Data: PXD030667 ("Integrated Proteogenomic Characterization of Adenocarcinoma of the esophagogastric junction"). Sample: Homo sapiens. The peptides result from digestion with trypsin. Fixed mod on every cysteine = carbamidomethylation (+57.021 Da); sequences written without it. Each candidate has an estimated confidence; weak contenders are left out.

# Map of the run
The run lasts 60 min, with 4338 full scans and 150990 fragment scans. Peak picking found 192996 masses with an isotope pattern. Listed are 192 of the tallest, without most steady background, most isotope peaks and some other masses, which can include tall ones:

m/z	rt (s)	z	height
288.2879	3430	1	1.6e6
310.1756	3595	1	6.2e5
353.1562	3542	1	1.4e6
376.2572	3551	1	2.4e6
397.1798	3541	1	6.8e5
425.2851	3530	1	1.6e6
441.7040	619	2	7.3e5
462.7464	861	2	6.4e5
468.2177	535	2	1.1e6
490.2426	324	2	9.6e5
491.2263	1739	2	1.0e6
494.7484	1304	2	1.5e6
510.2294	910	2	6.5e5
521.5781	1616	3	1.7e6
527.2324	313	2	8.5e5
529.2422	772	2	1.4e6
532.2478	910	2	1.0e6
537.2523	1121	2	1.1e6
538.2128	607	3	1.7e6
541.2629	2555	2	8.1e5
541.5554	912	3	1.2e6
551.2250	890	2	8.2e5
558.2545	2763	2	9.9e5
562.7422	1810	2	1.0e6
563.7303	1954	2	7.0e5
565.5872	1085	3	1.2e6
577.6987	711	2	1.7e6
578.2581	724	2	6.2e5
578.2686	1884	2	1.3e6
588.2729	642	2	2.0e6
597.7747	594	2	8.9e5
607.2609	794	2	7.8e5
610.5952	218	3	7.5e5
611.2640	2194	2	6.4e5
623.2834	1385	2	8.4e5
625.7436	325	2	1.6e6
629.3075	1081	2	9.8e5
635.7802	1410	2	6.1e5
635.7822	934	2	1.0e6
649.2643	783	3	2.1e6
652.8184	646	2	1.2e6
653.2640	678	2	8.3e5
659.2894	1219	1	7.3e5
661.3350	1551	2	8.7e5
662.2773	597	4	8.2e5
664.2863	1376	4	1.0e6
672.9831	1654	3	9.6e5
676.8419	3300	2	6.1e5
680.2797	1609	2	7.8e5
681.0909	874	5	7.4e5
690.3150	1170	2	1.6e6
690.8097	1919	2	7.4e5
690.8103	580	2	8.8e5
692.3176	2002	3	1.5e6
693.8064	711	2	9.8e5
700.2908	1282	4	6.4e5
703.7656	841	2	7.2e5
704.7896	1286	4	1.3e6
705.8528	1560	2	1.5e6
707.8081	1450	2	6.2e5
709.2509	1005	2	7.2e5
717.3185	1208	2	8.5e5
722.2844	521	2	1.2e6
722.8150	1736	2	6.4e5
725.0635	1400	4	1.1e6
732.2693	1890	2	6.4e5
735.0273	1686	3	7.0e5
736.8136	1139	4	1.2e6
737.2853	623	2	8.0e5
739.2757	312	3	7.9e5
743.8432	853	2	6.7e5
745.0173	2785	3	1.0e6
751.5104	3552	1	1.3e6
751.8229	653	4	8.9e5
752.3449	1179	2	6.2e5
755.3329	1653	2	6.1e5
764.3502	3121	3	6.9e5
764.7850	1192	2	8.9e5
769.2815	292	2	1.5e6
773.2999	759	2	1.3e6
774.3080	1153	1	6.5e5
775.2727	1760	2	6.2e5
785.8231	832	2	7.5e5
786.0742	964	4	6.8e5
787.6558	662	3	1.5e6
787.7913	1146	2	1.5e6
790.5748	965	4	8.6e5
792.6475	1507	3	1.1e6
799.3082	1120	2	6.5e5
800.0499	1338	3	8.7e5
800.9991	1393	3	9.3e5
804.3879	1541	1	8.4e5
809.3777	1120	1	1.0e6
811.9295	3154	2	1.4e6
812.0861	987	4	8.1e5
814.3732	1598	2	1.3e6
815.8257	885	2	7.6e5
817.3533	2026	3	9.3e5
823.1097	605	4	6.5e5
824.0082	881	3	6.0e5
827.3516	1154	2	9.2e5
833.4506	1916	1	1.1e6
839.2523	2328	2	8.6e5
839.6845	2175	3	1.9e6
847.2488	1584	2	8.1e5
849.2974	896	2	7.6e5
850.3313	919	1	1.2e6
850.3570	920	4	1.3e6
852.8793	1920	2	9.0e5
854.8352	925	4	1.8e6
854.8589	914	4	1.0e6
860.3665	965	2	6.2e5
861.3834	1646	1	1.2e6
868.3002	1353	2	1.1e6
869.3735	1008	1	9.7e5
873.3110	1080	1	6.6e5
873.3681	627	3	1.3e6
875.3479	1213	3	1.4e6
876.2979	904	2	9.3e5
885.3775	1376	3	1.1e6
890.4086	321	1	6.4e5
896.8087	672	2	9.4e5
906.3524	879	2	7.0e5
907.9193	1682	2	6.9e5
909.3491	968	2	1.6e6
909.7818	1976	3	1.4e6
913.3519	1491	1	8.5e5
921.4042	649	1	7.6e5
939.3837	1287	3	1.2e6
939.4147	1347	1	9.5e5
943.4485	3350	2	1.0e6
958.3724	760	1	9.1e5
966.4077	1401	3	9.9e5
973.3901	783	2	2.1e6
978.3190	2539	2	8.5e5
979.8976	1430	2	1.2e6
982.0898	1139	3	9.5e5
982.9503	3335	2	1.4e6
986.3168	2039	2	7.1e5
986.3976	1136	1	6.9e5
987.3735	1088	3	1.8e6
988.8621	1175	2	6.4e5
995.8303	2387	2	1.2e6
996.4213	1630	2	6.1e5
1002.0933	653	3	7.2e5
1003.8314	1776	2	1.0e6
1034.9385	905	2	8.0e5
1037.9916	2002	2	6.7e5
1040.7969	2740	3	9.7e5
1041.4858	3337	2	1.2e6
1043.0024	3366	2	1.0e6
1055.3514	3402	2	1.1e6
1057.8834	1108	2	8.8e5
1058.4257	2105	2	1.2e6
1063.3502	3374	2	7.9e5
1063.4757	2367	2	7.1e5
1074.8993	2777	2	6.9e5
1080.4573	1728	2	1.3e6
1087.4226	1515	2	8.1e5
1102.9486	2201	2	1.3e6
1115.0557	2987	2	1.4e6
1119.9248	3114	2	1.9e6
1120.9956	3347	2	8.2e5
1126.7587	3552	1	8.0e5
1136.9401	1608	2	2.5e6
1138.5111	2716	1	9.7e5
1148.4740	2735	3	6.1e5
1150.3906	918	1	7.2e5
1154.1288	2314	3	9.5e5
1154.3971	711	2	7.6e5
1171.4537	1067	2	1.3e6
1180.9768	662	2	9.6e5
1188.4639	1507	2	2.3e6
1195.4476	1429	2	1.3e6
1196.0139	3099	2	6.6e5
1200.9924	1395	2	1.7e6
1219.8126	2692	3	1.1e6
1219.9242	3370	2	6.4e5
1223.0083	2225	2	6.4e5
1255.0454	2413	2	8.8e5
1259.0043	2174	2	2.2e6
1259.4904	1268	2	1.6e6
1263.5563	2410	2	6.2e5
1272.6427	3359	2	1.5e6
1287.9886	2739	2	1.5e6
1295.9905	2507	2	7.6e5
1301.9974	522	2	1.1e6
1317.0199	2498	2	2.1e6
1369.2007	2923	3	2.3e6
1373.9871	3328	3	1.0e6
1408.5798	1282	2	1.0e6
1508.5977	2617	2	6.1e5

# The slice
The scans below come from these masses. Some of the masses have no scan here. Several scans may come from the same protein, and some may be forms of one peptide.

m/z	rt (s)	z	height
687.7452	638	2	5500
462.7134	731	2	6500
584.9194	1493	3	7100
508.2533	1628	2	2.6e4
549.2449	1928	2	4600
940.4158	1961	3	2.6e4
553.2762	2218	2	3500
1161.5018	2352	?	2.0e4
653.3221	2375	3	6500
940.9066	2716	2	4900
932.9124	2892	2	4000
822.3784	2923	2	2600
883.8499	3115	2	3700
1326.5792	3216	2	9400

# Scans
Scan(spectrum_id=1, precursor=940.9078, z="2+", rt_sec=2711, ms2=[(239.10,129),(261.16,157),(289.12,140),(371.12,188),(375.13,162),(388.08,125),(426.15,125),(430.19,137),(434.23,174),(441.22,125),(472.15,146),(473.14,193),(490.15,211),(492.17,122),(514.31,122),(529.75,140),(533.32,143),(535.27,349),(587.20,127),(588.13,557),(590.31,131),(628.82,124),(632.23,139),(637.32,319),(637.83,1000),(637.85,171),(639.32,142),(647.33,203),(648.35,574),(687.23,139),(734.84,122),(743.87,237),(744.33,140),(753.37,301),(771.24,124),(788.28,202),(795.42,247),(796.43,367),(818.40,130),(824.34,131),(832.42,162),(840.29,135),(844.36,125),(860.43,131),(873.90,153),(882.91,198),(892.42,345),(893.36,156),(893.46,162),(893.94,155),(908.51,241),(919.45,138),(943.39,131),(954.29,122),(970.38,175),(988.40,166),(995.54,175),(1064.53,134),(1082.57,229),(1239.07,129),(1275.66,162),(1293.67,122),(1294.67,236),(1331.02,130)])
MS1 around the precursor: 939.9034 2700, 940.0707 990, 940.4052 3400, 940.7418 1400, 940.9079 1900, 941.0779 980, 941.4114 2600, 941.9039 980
Peak labels: 434.23 (y(4)) | 535.27 (y(5) +T) | 648.35 (y(6) +L) | 795.42 (y(7) +F) | 908.51 (y(8) +I) | 995.54 (y(9) +S) | 1082.57 (y(10) +S) | 1293.67 (y(12) +PN) | 647.33 (y(12)++) | 588.13 (b(5)) | 1275.66 (y(12)-H2O) | 818.40 (y(16)-H3PO4++) | 375.13 (b(4)-H3PO4) | 490.15 (b(5)-H3PO4) | 587.20 (b(6)-H3PO4) | 788.28 (b(8)-H3PO4) | 988.40 (b(10)-H3PO4)
Match: M(ox)SAS(ph)DPNSSIFLTDTAK
Estimated confidence: 0.75
Not ruled out: M(ox)S(ph)ASDPNSSIFLTDTAK (prob. 0.25)
Protein: Tryptophan--tRNA ligase, cytoplasmic (WARS1, P23381)

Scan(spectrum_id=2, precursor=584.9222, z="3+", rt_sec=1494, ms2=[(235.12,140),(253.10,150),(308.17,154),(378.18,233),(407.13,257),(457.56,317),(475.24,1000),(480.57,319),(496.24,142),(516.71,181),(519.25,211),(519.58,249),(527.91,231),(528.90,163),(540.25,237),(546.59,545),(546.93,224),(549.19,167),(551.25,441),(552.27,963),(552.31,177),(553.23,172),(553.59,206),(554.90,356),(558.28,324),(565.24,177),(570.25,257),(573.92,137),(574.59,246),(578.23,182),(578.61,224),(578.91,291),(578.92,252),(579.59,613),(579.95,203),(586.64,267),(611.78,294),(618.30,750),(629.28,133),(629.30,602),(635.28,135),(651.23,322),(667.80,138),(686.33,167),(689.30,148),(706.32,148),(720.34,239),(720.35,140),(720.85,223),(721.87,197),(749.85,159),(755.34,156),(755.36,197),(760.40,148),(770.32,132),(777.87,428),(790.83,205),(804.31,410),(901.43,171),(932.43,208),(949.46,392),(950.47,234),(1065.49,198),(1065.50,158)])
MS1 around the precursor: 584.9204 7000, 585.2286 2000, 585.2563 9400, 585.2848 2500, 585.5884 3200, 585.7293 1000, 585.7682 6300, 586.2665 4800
Peak labels: 618.30 (y(5)) | 755.36 (y(6) +H) | 378.18 (y(6)++) | 949.46 (y(8) +PP) | 475.24 (y(8)++) | 629.30 (y(11)++ +GHN) | 457.56 (y(12)+++ +I) | 551.25 (y(14)+++ +NS(ph)) | 804.31 (b(7)) | 932.43 (y(8)-NH3) | 720.35 (y(13)-H3PO4++) | 706.32 (b(7)-H3PO4) | 519.25 (b(10)-H3PO4++) | 552.27 (parent-H3PO4+++) | 578.92 (parent-H2O+++) | 308.17 (int(IGH)) | 720.85 (y(13)-H3PO4++ M+1)
Match: TNS(ph)IGHNPPHWGAER
Estimated confidence: 0.35
Not ruled out: T(ph)NSIGHNPPHWGAER (prob. 0.10)
Protein: Adenylate cyclase type 5 (ADCY5, O95622), if the peptide is right

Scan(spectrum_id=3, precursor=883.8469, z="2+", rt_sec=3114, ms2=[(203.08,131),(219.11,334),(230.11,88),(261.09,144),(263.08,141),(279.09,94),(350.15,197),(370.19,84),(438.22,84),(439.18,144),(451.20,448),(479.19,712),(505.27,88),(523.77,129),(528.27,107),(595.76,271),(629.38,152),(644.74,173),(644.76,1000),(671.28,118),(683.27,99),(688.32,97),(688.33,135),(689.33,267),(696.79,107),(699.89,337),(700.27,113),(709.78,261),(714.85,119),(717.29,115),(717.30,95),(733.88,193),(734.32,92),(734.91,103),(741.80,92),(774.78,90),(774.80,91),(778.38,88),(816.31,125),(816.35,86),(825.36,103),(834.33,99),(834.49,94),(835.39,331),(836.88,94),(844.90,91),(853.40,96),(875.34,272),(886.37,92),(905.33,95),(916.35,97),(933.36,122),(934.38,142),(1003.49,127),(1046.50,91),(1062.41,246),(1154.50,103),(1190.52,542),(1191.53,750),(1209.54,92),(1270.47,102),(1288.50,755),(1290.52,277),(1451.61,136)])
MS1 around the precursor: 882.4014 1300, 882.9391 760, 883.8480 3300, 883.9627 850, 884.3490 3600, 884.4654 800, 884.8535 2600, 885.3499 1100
Peak labels: 671.28 (y(5)) | 933.36 (y(7) +FD) | 1062.41 (y(8) +E) | 1288.50 (y(10) +PE) | 644.76 (y(10)++) | 774.80 (y(12)++ +ME) | 219.11 (b(2) +FA) | 350.15 (b(3) +M) | 479.19 (b(4) +E) | 834.33 (b(7) +PEE) | 688.32 (y(6)-H3PO4) | 835.39 (y(7)-H3PO4) | 916.35 (y(7)-NH3) | 1190.52 (y(10)-H3PO4) | 1270.47 (y(10)-H2O) | 595.76 (y(10)-H3PO4++) | 700.27 (y(11)-H2O++) | 451.20 (a(4)) | 875.34 (parent-NH3++) | 1191.53 (y(10)-H3PO4 M+1)
Match: FAMEPEEFDS(ph)DTLR
Estimated confidence: 0.65
Not ruled out: FAMEPEEFDSDT(ph)LR (prob. 0.35)
Protein: Protein disulfide-isomerase A4 (PDIA4, P13667)

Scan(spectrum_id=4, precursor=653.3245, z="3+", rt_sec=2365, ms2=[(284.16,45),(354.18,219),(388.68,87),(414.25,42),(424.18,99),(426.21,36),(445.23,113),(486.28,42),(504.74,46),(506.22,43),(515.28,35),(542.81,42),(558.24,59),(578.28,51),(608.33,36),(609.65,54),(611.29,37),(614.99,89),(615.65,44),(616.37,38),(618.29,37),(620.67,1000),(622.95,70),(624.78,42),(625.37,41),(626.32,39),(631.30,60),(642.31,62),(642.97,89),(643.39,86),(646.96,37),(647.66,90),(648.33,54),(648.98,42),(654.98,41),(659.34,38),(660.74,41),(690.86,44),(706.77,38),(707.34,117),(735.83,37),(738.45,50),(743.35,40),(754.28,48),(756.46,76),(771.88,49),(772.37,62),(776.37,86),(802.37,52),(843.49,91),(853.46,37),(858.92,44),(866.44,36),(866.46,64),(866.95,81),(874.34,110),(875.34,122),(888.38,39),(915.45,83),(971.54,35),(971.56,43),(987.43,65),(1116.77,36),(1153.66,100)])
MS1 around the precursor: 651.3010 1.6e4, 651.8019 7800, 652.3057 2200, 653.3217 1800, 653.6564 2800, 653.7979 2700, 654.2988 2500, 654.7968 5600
Peak labels: 707.34 (y(6)) | 354.18 (y(6)++) | 874.34 (y(7) +S(ph)) | 987.43 (y(8) +L) | 558.24 (y(9)++ +Q) | 858.92 (y(15)++) | 915.45 (y(16)++ +L) | 643.39 (b(6)) | 756.46 (b(7) +L) | 843.49 (b(8) +S) | 971.56 (b(9) +Q) | 486.28 (b(9)++) | 542.81 (b(10)++ +L) | 626.32 (b(11)++ +S(ph)) | 776.37 (y(7)-H3PO4) | 388.68 (y(7)-H3PO4++) | 445.23 (y(8)-H3PO4++) | 866.46 (y(16)-H3PO4++) | 625.37 (b(6)-H2O) | 738.45 (b(7)-H2O) | 1153.66 (b(11)-H3PO4) | 771.88 (b(14)-NH3++) | 620.67 (parent-H3PO4+++) | 647.66 (parent-NH3+++) | 866.95 (y(16)-H3PO4++ M+1) | 875.34 (y(7) M+1)
Match: KLNISSLSQLS(ph)PPNDHK
Estimated confidence: 0.99
Protein: Formin-1 (FMN1, Q68DA7)

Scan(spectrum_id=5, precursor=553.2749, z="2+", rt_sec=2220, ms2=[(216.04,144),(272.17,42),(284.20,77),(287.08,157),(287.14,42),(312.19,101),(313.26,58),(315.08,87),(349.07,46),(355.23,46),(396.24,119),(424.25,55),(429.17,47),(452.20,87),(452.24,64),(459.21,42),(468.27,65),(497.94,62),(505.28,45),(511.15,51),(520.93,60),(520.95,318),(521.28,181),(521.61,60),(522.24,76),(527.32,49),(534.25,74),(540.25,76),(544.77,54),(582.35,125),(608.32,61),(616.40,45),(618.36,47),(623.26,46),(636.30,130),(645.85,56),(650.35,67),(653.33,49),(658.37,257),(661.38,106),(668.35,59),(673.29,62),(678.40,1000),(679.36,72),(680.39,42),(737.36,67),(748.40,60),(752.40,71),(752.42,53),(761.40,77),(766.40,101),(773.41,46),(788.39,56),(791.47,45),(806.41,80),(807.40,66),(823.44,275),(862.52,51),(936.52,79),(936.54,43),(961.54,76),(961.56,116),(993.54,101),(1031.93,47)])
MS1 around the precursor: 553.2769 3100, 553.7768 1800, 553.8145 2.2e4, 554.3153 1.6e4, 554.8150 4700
Peak labels: 468.27 (y(4)) | 678.40 (y(6) +PL) | 396.24 (y(7)++ +L) | 862.52 (y(8) +A) | 315.08 (b(2) +Y(ph)A) | 737.36 (b(6)) | 661.38 (y(6)-NH3) | 216.04 (a(1)) | 287.08 (a(2)) | 544.77 (parent-NH3++)
Match: Y(ph)ALPLVGHR
Estimated confidence: 0.99
Protein: Protein disulfide-isomerase A4 (PDIA4, P13667)

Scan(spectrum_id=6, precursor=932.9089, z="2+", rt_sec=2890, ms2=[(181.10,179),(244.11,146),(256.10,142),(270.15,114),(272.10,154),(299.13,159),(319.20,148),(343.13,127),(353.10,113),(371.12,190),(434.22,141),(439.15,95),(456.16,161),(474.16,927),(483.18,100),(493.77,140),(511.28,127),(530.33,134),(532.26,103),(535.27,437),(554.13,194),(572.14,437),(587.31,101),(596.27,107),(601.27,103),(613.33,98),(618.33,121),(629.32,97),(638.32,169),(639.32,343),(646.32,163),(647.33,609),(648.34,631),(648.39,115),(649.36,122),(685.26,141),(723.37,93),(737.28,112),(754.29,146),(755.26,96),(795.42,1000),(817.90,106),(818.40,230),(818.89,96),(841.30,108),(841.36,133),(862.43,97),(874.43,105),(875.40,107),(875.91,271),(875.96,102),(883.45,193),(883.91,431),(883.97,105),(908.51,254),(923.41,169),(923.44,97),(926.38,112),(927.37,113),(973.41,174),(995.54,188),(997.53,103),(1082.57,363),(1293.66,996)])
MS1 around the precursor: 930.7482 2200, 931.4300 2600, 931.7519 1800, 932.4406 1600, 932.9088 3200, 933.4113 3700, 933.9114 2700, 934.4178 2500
Peak labels: 319.20 (y(3) +TAK) | 434.22 (y(4) +D) | 535.27 (y(5) +T) | 648.34 (y(6) +L) | 795.42 (y(7) +F) | 908.51 (y(8) +I) | 995.54 (y(9) +S) | 1082.57 (y(10) +S) | 1293.66 (y(12) +PN) | 647.33 (y(12)++) | 572.14 (b(5)) | 638.32 (y(12)-H2O++) | 818.40 (y(16)-H3PO4++) | 272.10 (b(3)-H3PO4) | 474.16 (b(5)-H3PO4) | 554.13 (b(5)-H2O) | 685.26 (b(7)-H3PO4) | 883.91 (parent-H3PO4++) | 299.13 (int(PNS)) | 646.32 (int(PNSSIF))
Match: MS(ph)ASDPNSSIFLTDTAK
Estimated confidence: 0.60
Not ruled out: MSAS(ph)DPNSSIFLTDTAK (prob. 0.40)
Protein: Tryptophan--tRNA ligase, cytoplasmic (WARS1, P23381)

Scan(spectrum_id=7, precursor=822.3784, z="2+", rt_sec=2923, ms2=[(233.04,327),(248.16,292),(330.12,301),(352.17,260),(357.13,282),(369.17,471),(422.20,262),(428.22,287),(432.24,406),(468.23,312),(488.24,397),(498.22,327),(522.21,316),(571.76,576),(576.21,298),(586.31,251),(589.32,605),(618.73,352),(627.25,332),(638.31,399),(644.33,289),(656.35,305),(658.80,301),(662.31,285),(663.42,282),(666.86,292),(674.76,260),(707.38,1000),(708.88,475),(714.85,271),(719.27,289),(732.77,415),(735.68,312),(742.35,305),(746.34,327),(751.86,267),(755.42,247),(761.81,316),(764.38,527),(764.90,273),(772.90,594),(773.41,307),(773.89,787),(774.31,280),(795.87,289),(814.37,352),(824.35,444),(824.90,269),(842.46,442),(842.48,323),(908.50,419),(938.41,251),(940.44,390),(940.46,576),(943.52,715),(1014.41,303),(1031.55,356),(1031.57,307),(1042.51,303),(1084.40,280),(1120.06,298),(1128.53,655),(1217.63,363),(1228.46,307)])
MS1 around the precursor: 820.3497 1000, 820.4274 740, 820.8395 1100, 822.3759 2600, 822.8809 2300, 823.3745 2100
Peak labels: 589.32 (y(5)) | 940.46 (y(8) +AS(ph)L) | 1128.53 (y(10) +ST) | 842.46 (y(8)-H3PO4) | 943.52 (y(9)-H3PO4) | 369.17 (b(4)-H2O) | 498.22 (b(5)-H2O)
Match: TDLGESTAS(ph)LDSIVR
Estimated confidence: 0.85
Not ruled out: TDLGESTASLDS(ph)IVR (prob. 0.05)
Protein: Cadherin EGF LAG seven-pass G-type receptor 1 (CELSR1, Q9NYQ6)

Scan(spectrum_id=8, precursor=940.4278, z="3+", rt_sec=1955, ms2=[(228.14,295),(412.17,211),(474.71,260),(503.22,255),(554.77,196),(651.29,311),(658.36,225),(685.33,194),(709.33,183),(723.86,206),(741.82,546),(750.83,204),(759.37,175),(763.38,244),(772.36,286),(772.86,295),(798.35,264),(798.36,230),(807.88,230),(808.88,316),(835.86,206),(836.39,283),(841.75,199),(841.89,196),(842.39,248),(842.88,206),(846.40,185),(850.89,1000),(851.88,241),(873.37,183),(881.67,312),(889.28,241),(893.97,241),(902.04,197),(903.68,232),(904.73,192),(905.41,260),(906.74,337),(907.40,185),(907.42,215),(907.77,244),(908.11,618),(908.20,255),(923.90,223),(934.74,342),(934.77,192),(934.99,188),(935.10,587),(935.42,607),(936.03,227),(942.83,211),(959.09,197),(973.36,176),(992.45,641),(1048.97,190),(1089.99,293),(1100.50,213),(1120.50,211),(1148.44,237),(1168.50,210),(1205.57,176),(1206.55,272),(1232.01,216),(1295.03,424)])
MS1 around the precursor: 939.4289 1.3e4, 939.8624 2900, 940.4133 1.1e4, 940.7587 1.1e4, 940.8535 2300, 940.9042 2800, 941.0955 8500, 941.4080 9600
Peak labels: 836.39 (y(8)) | 1206.55 (y(12)) | 772.36 (y(15)++ +HSL) | 759.37 (b(6)) | 750.83 (b(13)++) | 850.89 (b(15)++ +LS) | 992.45 (b(18)++ +PAD) | 1048.97 (b(19)++ +L) | 503.22 (y(10)-NH3++) | 741.82 (b(13)-H2O++) | 798.36 (b(14)-H2O++) | 841.89 (b(15)-H2O++) | 842.39 (b(15)-NH3++) | 907.77 (parent-H3PO4+++) | 934.77 (parent-NH3+++) | 772.86 (y(15)++ M+1) | 908.11 (parent-H3PO4+++ M+1) | 935.10 (parent-NH3+++ M+1)
Match: LWQGHHATESEHSLSPADLGSPAS(ph)PK
Estimated confidence: 0.25
Not ruled out: LWQGHHATESEHSLSPADLGS(ph)PASPK (prob. 0.20); YDDTVKINSMGGDHPSFTSGTRNYR as its M+1 isotope (prob. 0.15)
Protein: NGFI-A-binding protein 1 (NAB1, Q13506), if the peptide is right

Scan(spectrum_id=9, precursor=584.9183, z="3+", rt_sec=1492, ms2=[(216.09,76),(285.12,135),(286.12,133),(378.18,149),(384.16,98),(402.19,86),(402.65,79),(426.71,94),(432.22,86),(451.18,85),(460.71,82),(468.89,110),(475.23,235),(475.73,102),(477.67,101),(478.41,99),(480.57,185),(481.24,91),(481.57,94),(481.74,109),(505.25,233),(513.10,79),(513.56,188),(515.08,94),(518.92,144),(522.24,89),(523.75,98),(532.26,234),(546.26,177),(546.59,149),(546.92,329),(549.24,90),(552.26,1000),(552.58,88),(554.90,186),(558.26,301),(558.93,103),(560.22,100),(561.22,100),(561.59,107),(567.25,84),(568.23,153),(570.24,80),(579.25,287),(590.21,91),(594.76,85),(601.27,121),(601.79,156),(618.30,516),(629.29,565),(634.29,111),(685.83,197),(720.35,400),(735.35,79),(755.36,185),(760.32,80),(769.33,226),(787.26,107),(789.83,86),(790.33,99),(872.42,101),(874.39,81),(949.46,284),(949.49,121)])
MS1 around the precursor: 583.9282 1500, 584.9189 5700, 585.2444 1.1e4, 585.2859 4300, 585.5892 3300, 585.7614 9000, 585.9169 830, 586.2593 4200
Peak labels: 432.22 (y(4)) | 618.30 (y(5) +W) | 755.36 (y(6) +H) | 378.18 (y(6)++) | 426.71 (y(7)++ +P) | 949.46 (y(8) +P) | 475.23 (y(8)++) | 532.26 (y(9)++ +N) | 629.29 (y(11)++ +GH) | 685.83 (y(12)++ +I) | 769.33 (y(13)++ +S(ph)) | 216.09 (b(2) +TN) | 402.65 (b(7)++) | 451.18 (b(8)++ +P) | 568.23 (b(10)++ +PH) | 789.83 (b(14)++) | 601.27 (y(5)-NH3) | 523.75 (y(9)-NH3++) | 720.35 (y(13)-H3PO4++) | 760.32 (y(13)-H2O++) | 402.19 (b(8)-H3PO4++) | 552.26 (parent-H3PO4+++) | 579.25 (parent-NH3+++) | 790.33 (b(14)++ M+1)
Match: TNS(ph)IGHNPPHWGAER
Estimated confidence: 0.98
Protein: Adenylate cyclase type 5 (ADCY5, O95622)

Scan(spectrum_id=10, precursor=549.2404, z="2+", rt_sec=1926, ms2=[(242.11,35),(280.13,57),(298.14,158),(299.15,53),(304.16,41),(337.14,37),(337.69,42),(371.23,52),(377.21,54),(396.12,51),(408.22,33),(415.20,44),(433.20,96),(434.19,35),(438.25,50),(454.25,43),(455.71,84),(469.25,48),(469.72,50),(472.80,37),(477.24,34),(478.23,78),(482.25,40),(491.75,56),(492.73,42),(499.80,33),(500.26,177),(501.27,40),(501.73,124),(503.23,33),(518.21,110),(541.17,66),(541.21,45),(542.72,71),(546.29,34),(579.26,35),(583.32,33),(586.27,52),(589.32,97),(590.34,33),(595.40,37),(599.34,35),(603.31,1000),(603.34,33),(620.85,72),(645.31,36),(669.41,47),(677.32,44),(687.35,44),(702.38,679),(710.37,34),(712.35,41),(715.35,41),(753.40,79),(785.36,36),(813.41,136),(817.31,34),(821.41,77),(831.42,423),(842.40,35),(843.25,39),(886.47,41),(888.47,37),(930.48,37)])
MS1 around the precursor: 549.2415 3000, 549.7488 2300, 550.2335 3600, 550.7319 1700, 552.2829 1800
Peak labels: 304.16 (y(2) +ER) | 433.20 (y(3) +E) | 546.29 (y(4) +L) | 603.31 (y(5) +G) | 702.38 (y(6) +V) | 831.42 (y(7) +E) | 930.48 (y(8) +V) | 396.12 (b(3) +S(ph)VE) | 415.20 (y(3)-H2O) | 586.27 (y(5)-NH3) | 813.41 (y(7)-H2O) | 298.14 (b(3)-H3PO4) | 500.26 (parent-H3PO4++)
Match: S(ph)VEVGLEER
Estimated confidence: 0.99
Protein: Adenylate cyclase type 5 (ADCY5, O95622)

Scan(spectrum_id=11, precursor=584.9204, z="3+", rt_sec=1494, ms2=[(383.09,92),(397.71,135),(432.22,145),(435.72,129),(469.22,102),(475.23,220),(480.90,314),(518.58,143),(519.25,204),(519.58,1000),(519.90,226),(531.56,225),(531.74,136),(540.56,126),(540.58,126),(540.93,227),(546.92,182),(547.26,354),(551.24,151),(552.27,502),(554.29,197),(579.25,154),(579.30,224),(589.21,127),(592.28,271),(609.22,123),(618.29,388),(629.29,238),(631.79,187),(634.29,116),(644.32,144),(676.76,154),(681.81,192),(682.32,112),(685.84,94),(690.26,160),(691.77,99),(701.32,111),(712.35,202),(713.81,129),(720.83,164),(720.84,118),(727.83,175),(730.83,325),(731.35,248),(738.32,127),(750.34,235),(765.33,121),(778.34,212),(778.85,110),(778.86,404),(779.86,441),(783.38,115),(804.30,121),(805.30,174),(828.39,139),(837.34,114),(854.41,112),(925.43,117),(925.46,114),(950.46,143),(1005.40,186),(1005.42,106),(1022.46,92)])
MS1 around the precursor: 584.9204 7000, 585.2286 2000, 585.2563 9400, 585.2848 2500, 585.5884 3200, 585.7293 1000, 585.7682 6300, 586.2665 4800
Peak labels: 432.22 (y(4)) | 618.29 (y(5) +W) | 475.23 (y(8)++ +PPH) | 629.29 (y(11)++ +GHN) | 685.84 (y(12)++ +I) | 383.09 (b(3) +T(ph)NS) | 690.26 (b(6) +IGH) | 804.30 (b(7) +N) | 738.32 (y(6)-NH3) | 720.84 (y(13)-NH3++) | 592.28 (b(6)-H3PO4) | 519.25 (b(10)-H3PO4++) | 552.27 (parent-H3PO4+++) | 579.25 (parent-NH3+++)
Match: T(ph)NSIGHNPPHWGAER
Estimated confidence: 0.45
Not ruled out: TNS(ph)IGHNPPHWGAER (prob. 0.10)
Protein: Adenylate cyclase type 5 (ADCY5, O95622), if the peptide is right

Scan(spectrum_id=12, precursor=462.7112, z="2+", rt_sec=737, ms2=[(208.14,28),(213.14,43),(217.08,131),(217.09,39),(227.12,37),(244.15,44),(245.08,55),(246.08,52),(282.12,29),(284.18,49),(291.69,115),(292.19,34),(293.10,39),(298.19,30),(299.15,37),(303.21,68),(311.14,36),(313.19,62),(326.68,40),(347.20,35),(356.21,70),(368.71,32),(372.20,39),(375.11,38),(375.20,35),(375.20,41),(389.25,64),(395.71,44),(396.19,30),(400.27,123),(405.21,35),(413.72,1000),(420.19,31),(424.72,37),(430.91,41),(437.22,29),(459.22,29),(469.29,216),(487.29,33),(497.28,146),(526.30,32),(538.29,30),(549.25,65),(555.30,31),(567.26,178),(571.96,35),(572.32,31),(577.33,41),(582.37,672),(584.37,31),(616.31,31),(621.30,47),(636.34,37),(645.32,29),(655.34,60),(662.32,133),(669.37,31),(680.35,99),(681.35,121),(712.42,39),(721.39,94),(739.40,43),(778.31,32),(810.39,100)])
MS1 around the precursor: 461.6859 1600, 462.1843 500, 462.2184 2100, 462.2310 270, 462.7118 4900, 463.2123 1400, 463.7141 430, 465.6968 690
Peak labels: 303.21 (y(2) +KR) | 400.27 (y(3) +P) | 567.26 (y(4) +S(ph)) | 680.35 (y(5) +L) | 469.29 (y(4)-H3PO4) | 582.37 (y(5)-H3PO4) | 356.21 (y(6)-H3PO4++) | 396.19 (y(6)-H2O++) | 217.08 (a(2)) | 413.72 (parent-H3PO4++)
Match: DELS(ph)PKR
Estimated confidence: 0.99
Protein: NGFI-A-binding protein 1 (NAB1, Q13506)

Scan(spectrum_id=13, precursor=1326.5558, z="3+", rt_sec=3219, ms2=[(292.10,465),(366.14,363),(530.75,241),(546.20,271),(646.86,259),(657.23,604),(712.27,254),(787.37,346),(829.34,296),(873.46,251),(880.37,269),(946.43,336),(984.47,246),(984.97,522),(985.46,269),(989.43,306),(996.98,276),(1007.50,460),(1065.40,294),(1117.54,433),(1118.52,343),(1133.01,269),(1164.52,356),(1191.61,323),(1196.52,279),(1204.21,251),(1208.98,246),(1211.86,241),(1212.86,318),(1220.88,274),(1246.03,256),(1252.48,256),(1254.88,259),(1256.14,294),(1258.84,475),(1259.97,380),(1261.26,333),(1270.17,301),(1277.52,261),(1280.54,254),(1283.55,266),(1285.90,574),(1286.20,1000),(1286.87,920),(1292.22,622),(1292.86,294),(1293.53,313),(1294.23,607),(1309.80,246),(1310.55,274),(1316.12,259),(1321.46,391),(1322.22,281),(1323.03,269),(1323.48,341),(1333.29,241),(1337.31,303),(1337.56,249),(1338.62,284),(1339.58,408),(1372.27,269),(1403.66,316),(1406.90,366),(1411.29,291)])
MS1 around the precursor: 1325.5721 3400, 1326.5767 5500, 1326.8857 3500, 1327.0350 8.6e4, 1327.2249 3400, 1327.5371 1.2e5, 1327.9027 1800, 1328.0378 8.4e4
Peak labels: 1280.54 (y(23)++) | 712.27 (b(7)) | 880.37 (b(9) +PA) | 946.43 (y(17)-H3PO4++)
Match: ADCPPGNPAPTSNHGPDATEAEEDFVDPWTVQTS(ph)SAK as its M+2 isotope
Estimated confidence: 0.10
Not ruled out: ADCPPGNPAPTSNHGPDATEAEEDFVDPWTVQT(ph)SSAK as its M+2 isotope (prob. 0.10); ADCPPGNPAPTSNHGPDATEAEEDFVDPWTVQTSS(ph)AK as its M+2 isotope (prob. 0.05); ADCPPGNPAPTSNHGPDATEAEEDFVDPWT(ph)VQTSSAK as its M+2 isotope (prob. 0.05)
Protein: Tryptophan--tRNA ligase, cytoplasmic (WARS1, P23381), if the peptide is right

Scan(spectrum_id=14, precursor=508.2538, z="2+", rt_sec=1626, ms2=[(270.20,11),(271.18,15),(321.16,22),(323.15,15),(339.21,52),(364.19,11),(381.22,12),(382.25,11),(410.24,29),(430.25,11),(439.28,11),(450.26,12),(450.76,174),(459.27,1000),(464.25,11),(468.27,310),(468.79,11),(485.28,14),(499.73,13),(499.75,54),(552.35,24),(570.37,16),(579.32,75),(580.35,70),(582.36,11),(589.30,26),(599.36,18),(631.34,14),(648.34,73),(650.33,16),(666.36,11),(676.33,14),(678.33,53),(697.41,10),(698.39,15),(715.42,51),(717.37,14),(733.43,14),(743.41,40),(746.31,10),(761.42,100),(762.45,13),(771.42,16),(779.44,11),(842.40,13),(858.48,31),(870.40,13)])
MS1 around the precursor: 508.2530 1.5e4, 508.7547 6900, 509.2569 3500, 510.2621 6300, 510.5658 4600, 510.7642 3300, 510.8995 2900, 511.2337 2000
Peak labels: 579.32 (y(5)) | 746.31 (y(6) +S(ph)) | 270.20 (b(2) +RL) | 678.33 (b(6)) | 321.16 (y(2)-NH3) | 648.34 (y(6)-H3PO4) | 761.42 (y(7)-H3PO4) | 381.22 (y(7)-H3PO4++) | 339.21 (b(3)-H3PO4) | 580.35 (b(6)-H3PO4) | 743.41 (b(7)-H3PO4) | 459.27 (parent-H3PO4++) | 499.75 (parent-NH3++)
Match: RLS(ph)AGLYR
Estimated confidence: 0.99
Protein: NGFI-A-binding protein 1 (NAB1, Q13506)

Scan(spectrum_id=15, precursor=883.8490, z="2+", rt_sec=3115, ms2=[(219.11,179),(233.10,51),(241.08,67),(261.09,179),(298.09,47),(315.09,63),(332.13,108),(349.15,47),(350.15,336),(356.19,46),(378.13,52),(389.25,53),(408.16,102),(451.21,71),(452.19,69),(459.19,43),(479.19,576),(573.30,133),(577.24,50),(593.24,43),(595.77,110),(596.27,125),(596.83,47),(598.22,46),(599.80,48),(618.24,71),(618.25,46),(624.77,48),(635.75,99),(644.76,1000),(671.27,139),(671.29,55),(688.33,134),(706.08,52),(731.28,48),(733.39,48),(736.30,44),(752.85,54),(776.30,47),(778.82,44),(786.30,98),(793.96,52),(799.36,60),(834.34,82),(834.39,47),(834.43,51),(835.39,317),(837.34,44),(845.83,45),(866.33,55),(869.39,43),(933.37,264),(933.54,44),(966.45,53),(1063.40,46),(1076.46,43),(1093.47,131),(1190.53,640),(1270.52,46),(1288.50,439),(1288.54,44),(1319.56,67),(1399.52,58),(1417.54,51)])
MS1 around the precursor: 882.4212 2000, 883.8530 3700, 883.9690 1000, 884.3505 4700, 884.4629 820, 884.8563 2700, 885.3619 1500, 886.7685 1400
Peak labels: 389.25 (y(3) +TLR) | 671.27 (y(5) +S(ph)D) | 786.30 (y(6) +D) | 933.37 (y(7) +F) | 1288.50 (y(10) +PEE) | 644.76 (y(10)++) | 1417.54 (y(11) +E) | 219.11 (b(2) +FA) | 350.15 (b(3) +M) | 479.19 (b(4) +E) | 834.34 (b(7) +PEE) | 573.30 (y(5)-H3PO4) | 688.33 (y(6)-H3PO4) | 835.39 (y(7)-H3PO4) | 1093.47 (y(9)-H3PO4) | 1190.53 (y(10)-H3PO4) | 595.77 (y(10)-H3PO4++) | 635.75 (y(10)-H2O++) | 1319.56 (y(11)-H3PO4) | 261.09 (int(ME)) | 618.24 (int(PEEFD)) | 596.27 (y(10)-H3PO4++ M+1)
Match: FAMEPEEFDS(ph)DTLR
Estimated confidence: 0.85
Not ruled out: FAMEPEEFDSDT(ph)LR (prob. 0.15)
Protein: Protein disulfide-isomerase A4 (PDIA4, P13667)

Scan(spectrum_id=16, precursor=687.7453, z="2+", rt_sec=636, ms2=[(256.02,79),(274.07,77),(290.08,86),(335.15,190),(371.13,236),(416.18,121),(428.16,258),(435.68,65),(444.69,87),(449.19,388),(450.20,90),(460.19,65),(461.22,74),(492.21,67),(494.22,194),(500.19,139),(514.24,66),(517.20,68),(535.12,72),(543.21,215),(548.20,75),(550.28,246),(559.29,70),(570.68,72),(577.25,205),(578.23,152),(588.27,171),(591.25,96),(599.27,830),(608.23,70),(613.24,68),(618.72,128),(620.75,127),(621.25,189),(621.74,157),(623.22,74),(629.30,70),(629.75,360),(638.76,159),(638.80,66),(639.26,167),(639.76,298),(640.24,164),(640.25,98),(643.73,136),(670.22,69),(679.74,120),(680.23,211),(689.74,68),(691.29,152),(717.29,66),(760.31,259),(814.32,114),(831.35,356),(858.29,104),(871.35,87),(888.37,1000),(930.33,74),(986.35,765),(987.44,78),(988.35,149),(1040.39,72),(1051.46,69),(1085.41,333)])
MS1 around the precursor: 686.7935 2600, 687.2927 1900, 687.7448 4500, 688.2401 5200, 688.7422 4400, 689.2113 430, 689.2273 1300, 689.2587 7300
Peak labels: 335.15 (y(2) +CR) | 449.19 (y(3) +N) | 577.25 (y(4) +Q) | 691.29 (y(5) +N) | 858.29 (y(6) +S(ph)) | 986.35 (y(8) +GA) | 1085.41 (y(9) +V) | 543.21 (y(9)++) | 623.22 (y(10)++ +C) | 290.08 (b(2) +EC) | 517.20 (b(5) +VGA) | 760.31 (y(6)-H3PO4) | 831.35 (y(7)-H3PO4) | 416.18 (y(7)-H3PO4++) | 888.37 (y(8)-H3PO4) | 444.69 (y(8)-H3PO4++) | 987.44 (y(9)-H3PO4) | 494.22 (y(9)-H3PO4++) | 371.13 (b(3)-H2O) | 428.16 (b(4)-H2O) | 638.76 (parent-H3PO4++) | 639.26 (parent-H3PO4++ M+1)
Match: ECVGAS(ph)NQNCR
Estimated confidence: 0.99
Protein: Acetyl-coenzyme A transporter 1 (SLC33A1, O00400)

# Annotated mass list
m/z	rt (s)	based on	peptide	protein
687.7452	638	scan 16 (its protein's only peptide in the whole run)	ECVGAS(ph)NQNCR	SLC33A1 (rests on one peptide)
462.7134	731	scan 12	DELS(ph)PKR	NAB1
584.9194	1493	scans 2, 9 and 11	TNS(ph)IGHNPPHWGAER	ADCY5
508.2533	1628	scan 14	RLS(ph)AGLYR	NAB1
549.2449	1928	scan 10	S(ph)VEVGLEER	ADCY5
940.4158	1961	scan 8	LWQGHHATESEHSLSPADLGSPAS(ph)PK (only a guess)	NAB1, if the peptide is right
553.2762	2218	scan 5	Y(ph)ALPLVGHR	PDIA4
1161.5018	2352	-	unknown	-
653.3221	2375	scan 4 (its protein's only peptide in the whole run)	KLNISSLSQLS(ph)PPNDHK	FMN1 (rests on one peptide)
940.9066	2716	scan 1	M(ox)SAS(ph)DPNSSIFLTDTAK (site uncertain)	WARS1
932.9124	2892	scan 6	MS(ph)ASDPNSSIFLTDTAK (site uncertain)	WARS1
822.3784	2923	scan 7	TDLGESTAS(ph)LDSIVR (site uncertain)	CELSR1
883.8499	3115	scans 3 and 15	FAMEPEEFDS(ph)DTLR (site uncertain)	PDIA4
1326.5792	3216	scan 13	ADCPPGNPAPTSNHGPDATEAEEDFVDPWTVQTS(ph)SAK as its M+2 isotope (only a guess)	WARS1, if the peptide is right

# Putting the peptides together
- Scans 3, 5 and 15: 2 peptides of Protein disulfide-isomerase A4 (PDIA4, P13667). These scans cover residues 392-400 and 486-499 of its 645 residues.
- Scans 9 and 10: 2 peptides of Adenylate cyclase type 5 (ADCY5, O95622). These scans cover residues 155-163 and 664-678 of its 1261 residues. Scans 2 and 11 may belong here too.
- Scans 12 and 14: 2 peptides of NGFI-A-binding protein 1 (NAB1, Q13506). These scans cover residues 325-331 and 393-400 of its 487 residues. Scan 8 may belong here too.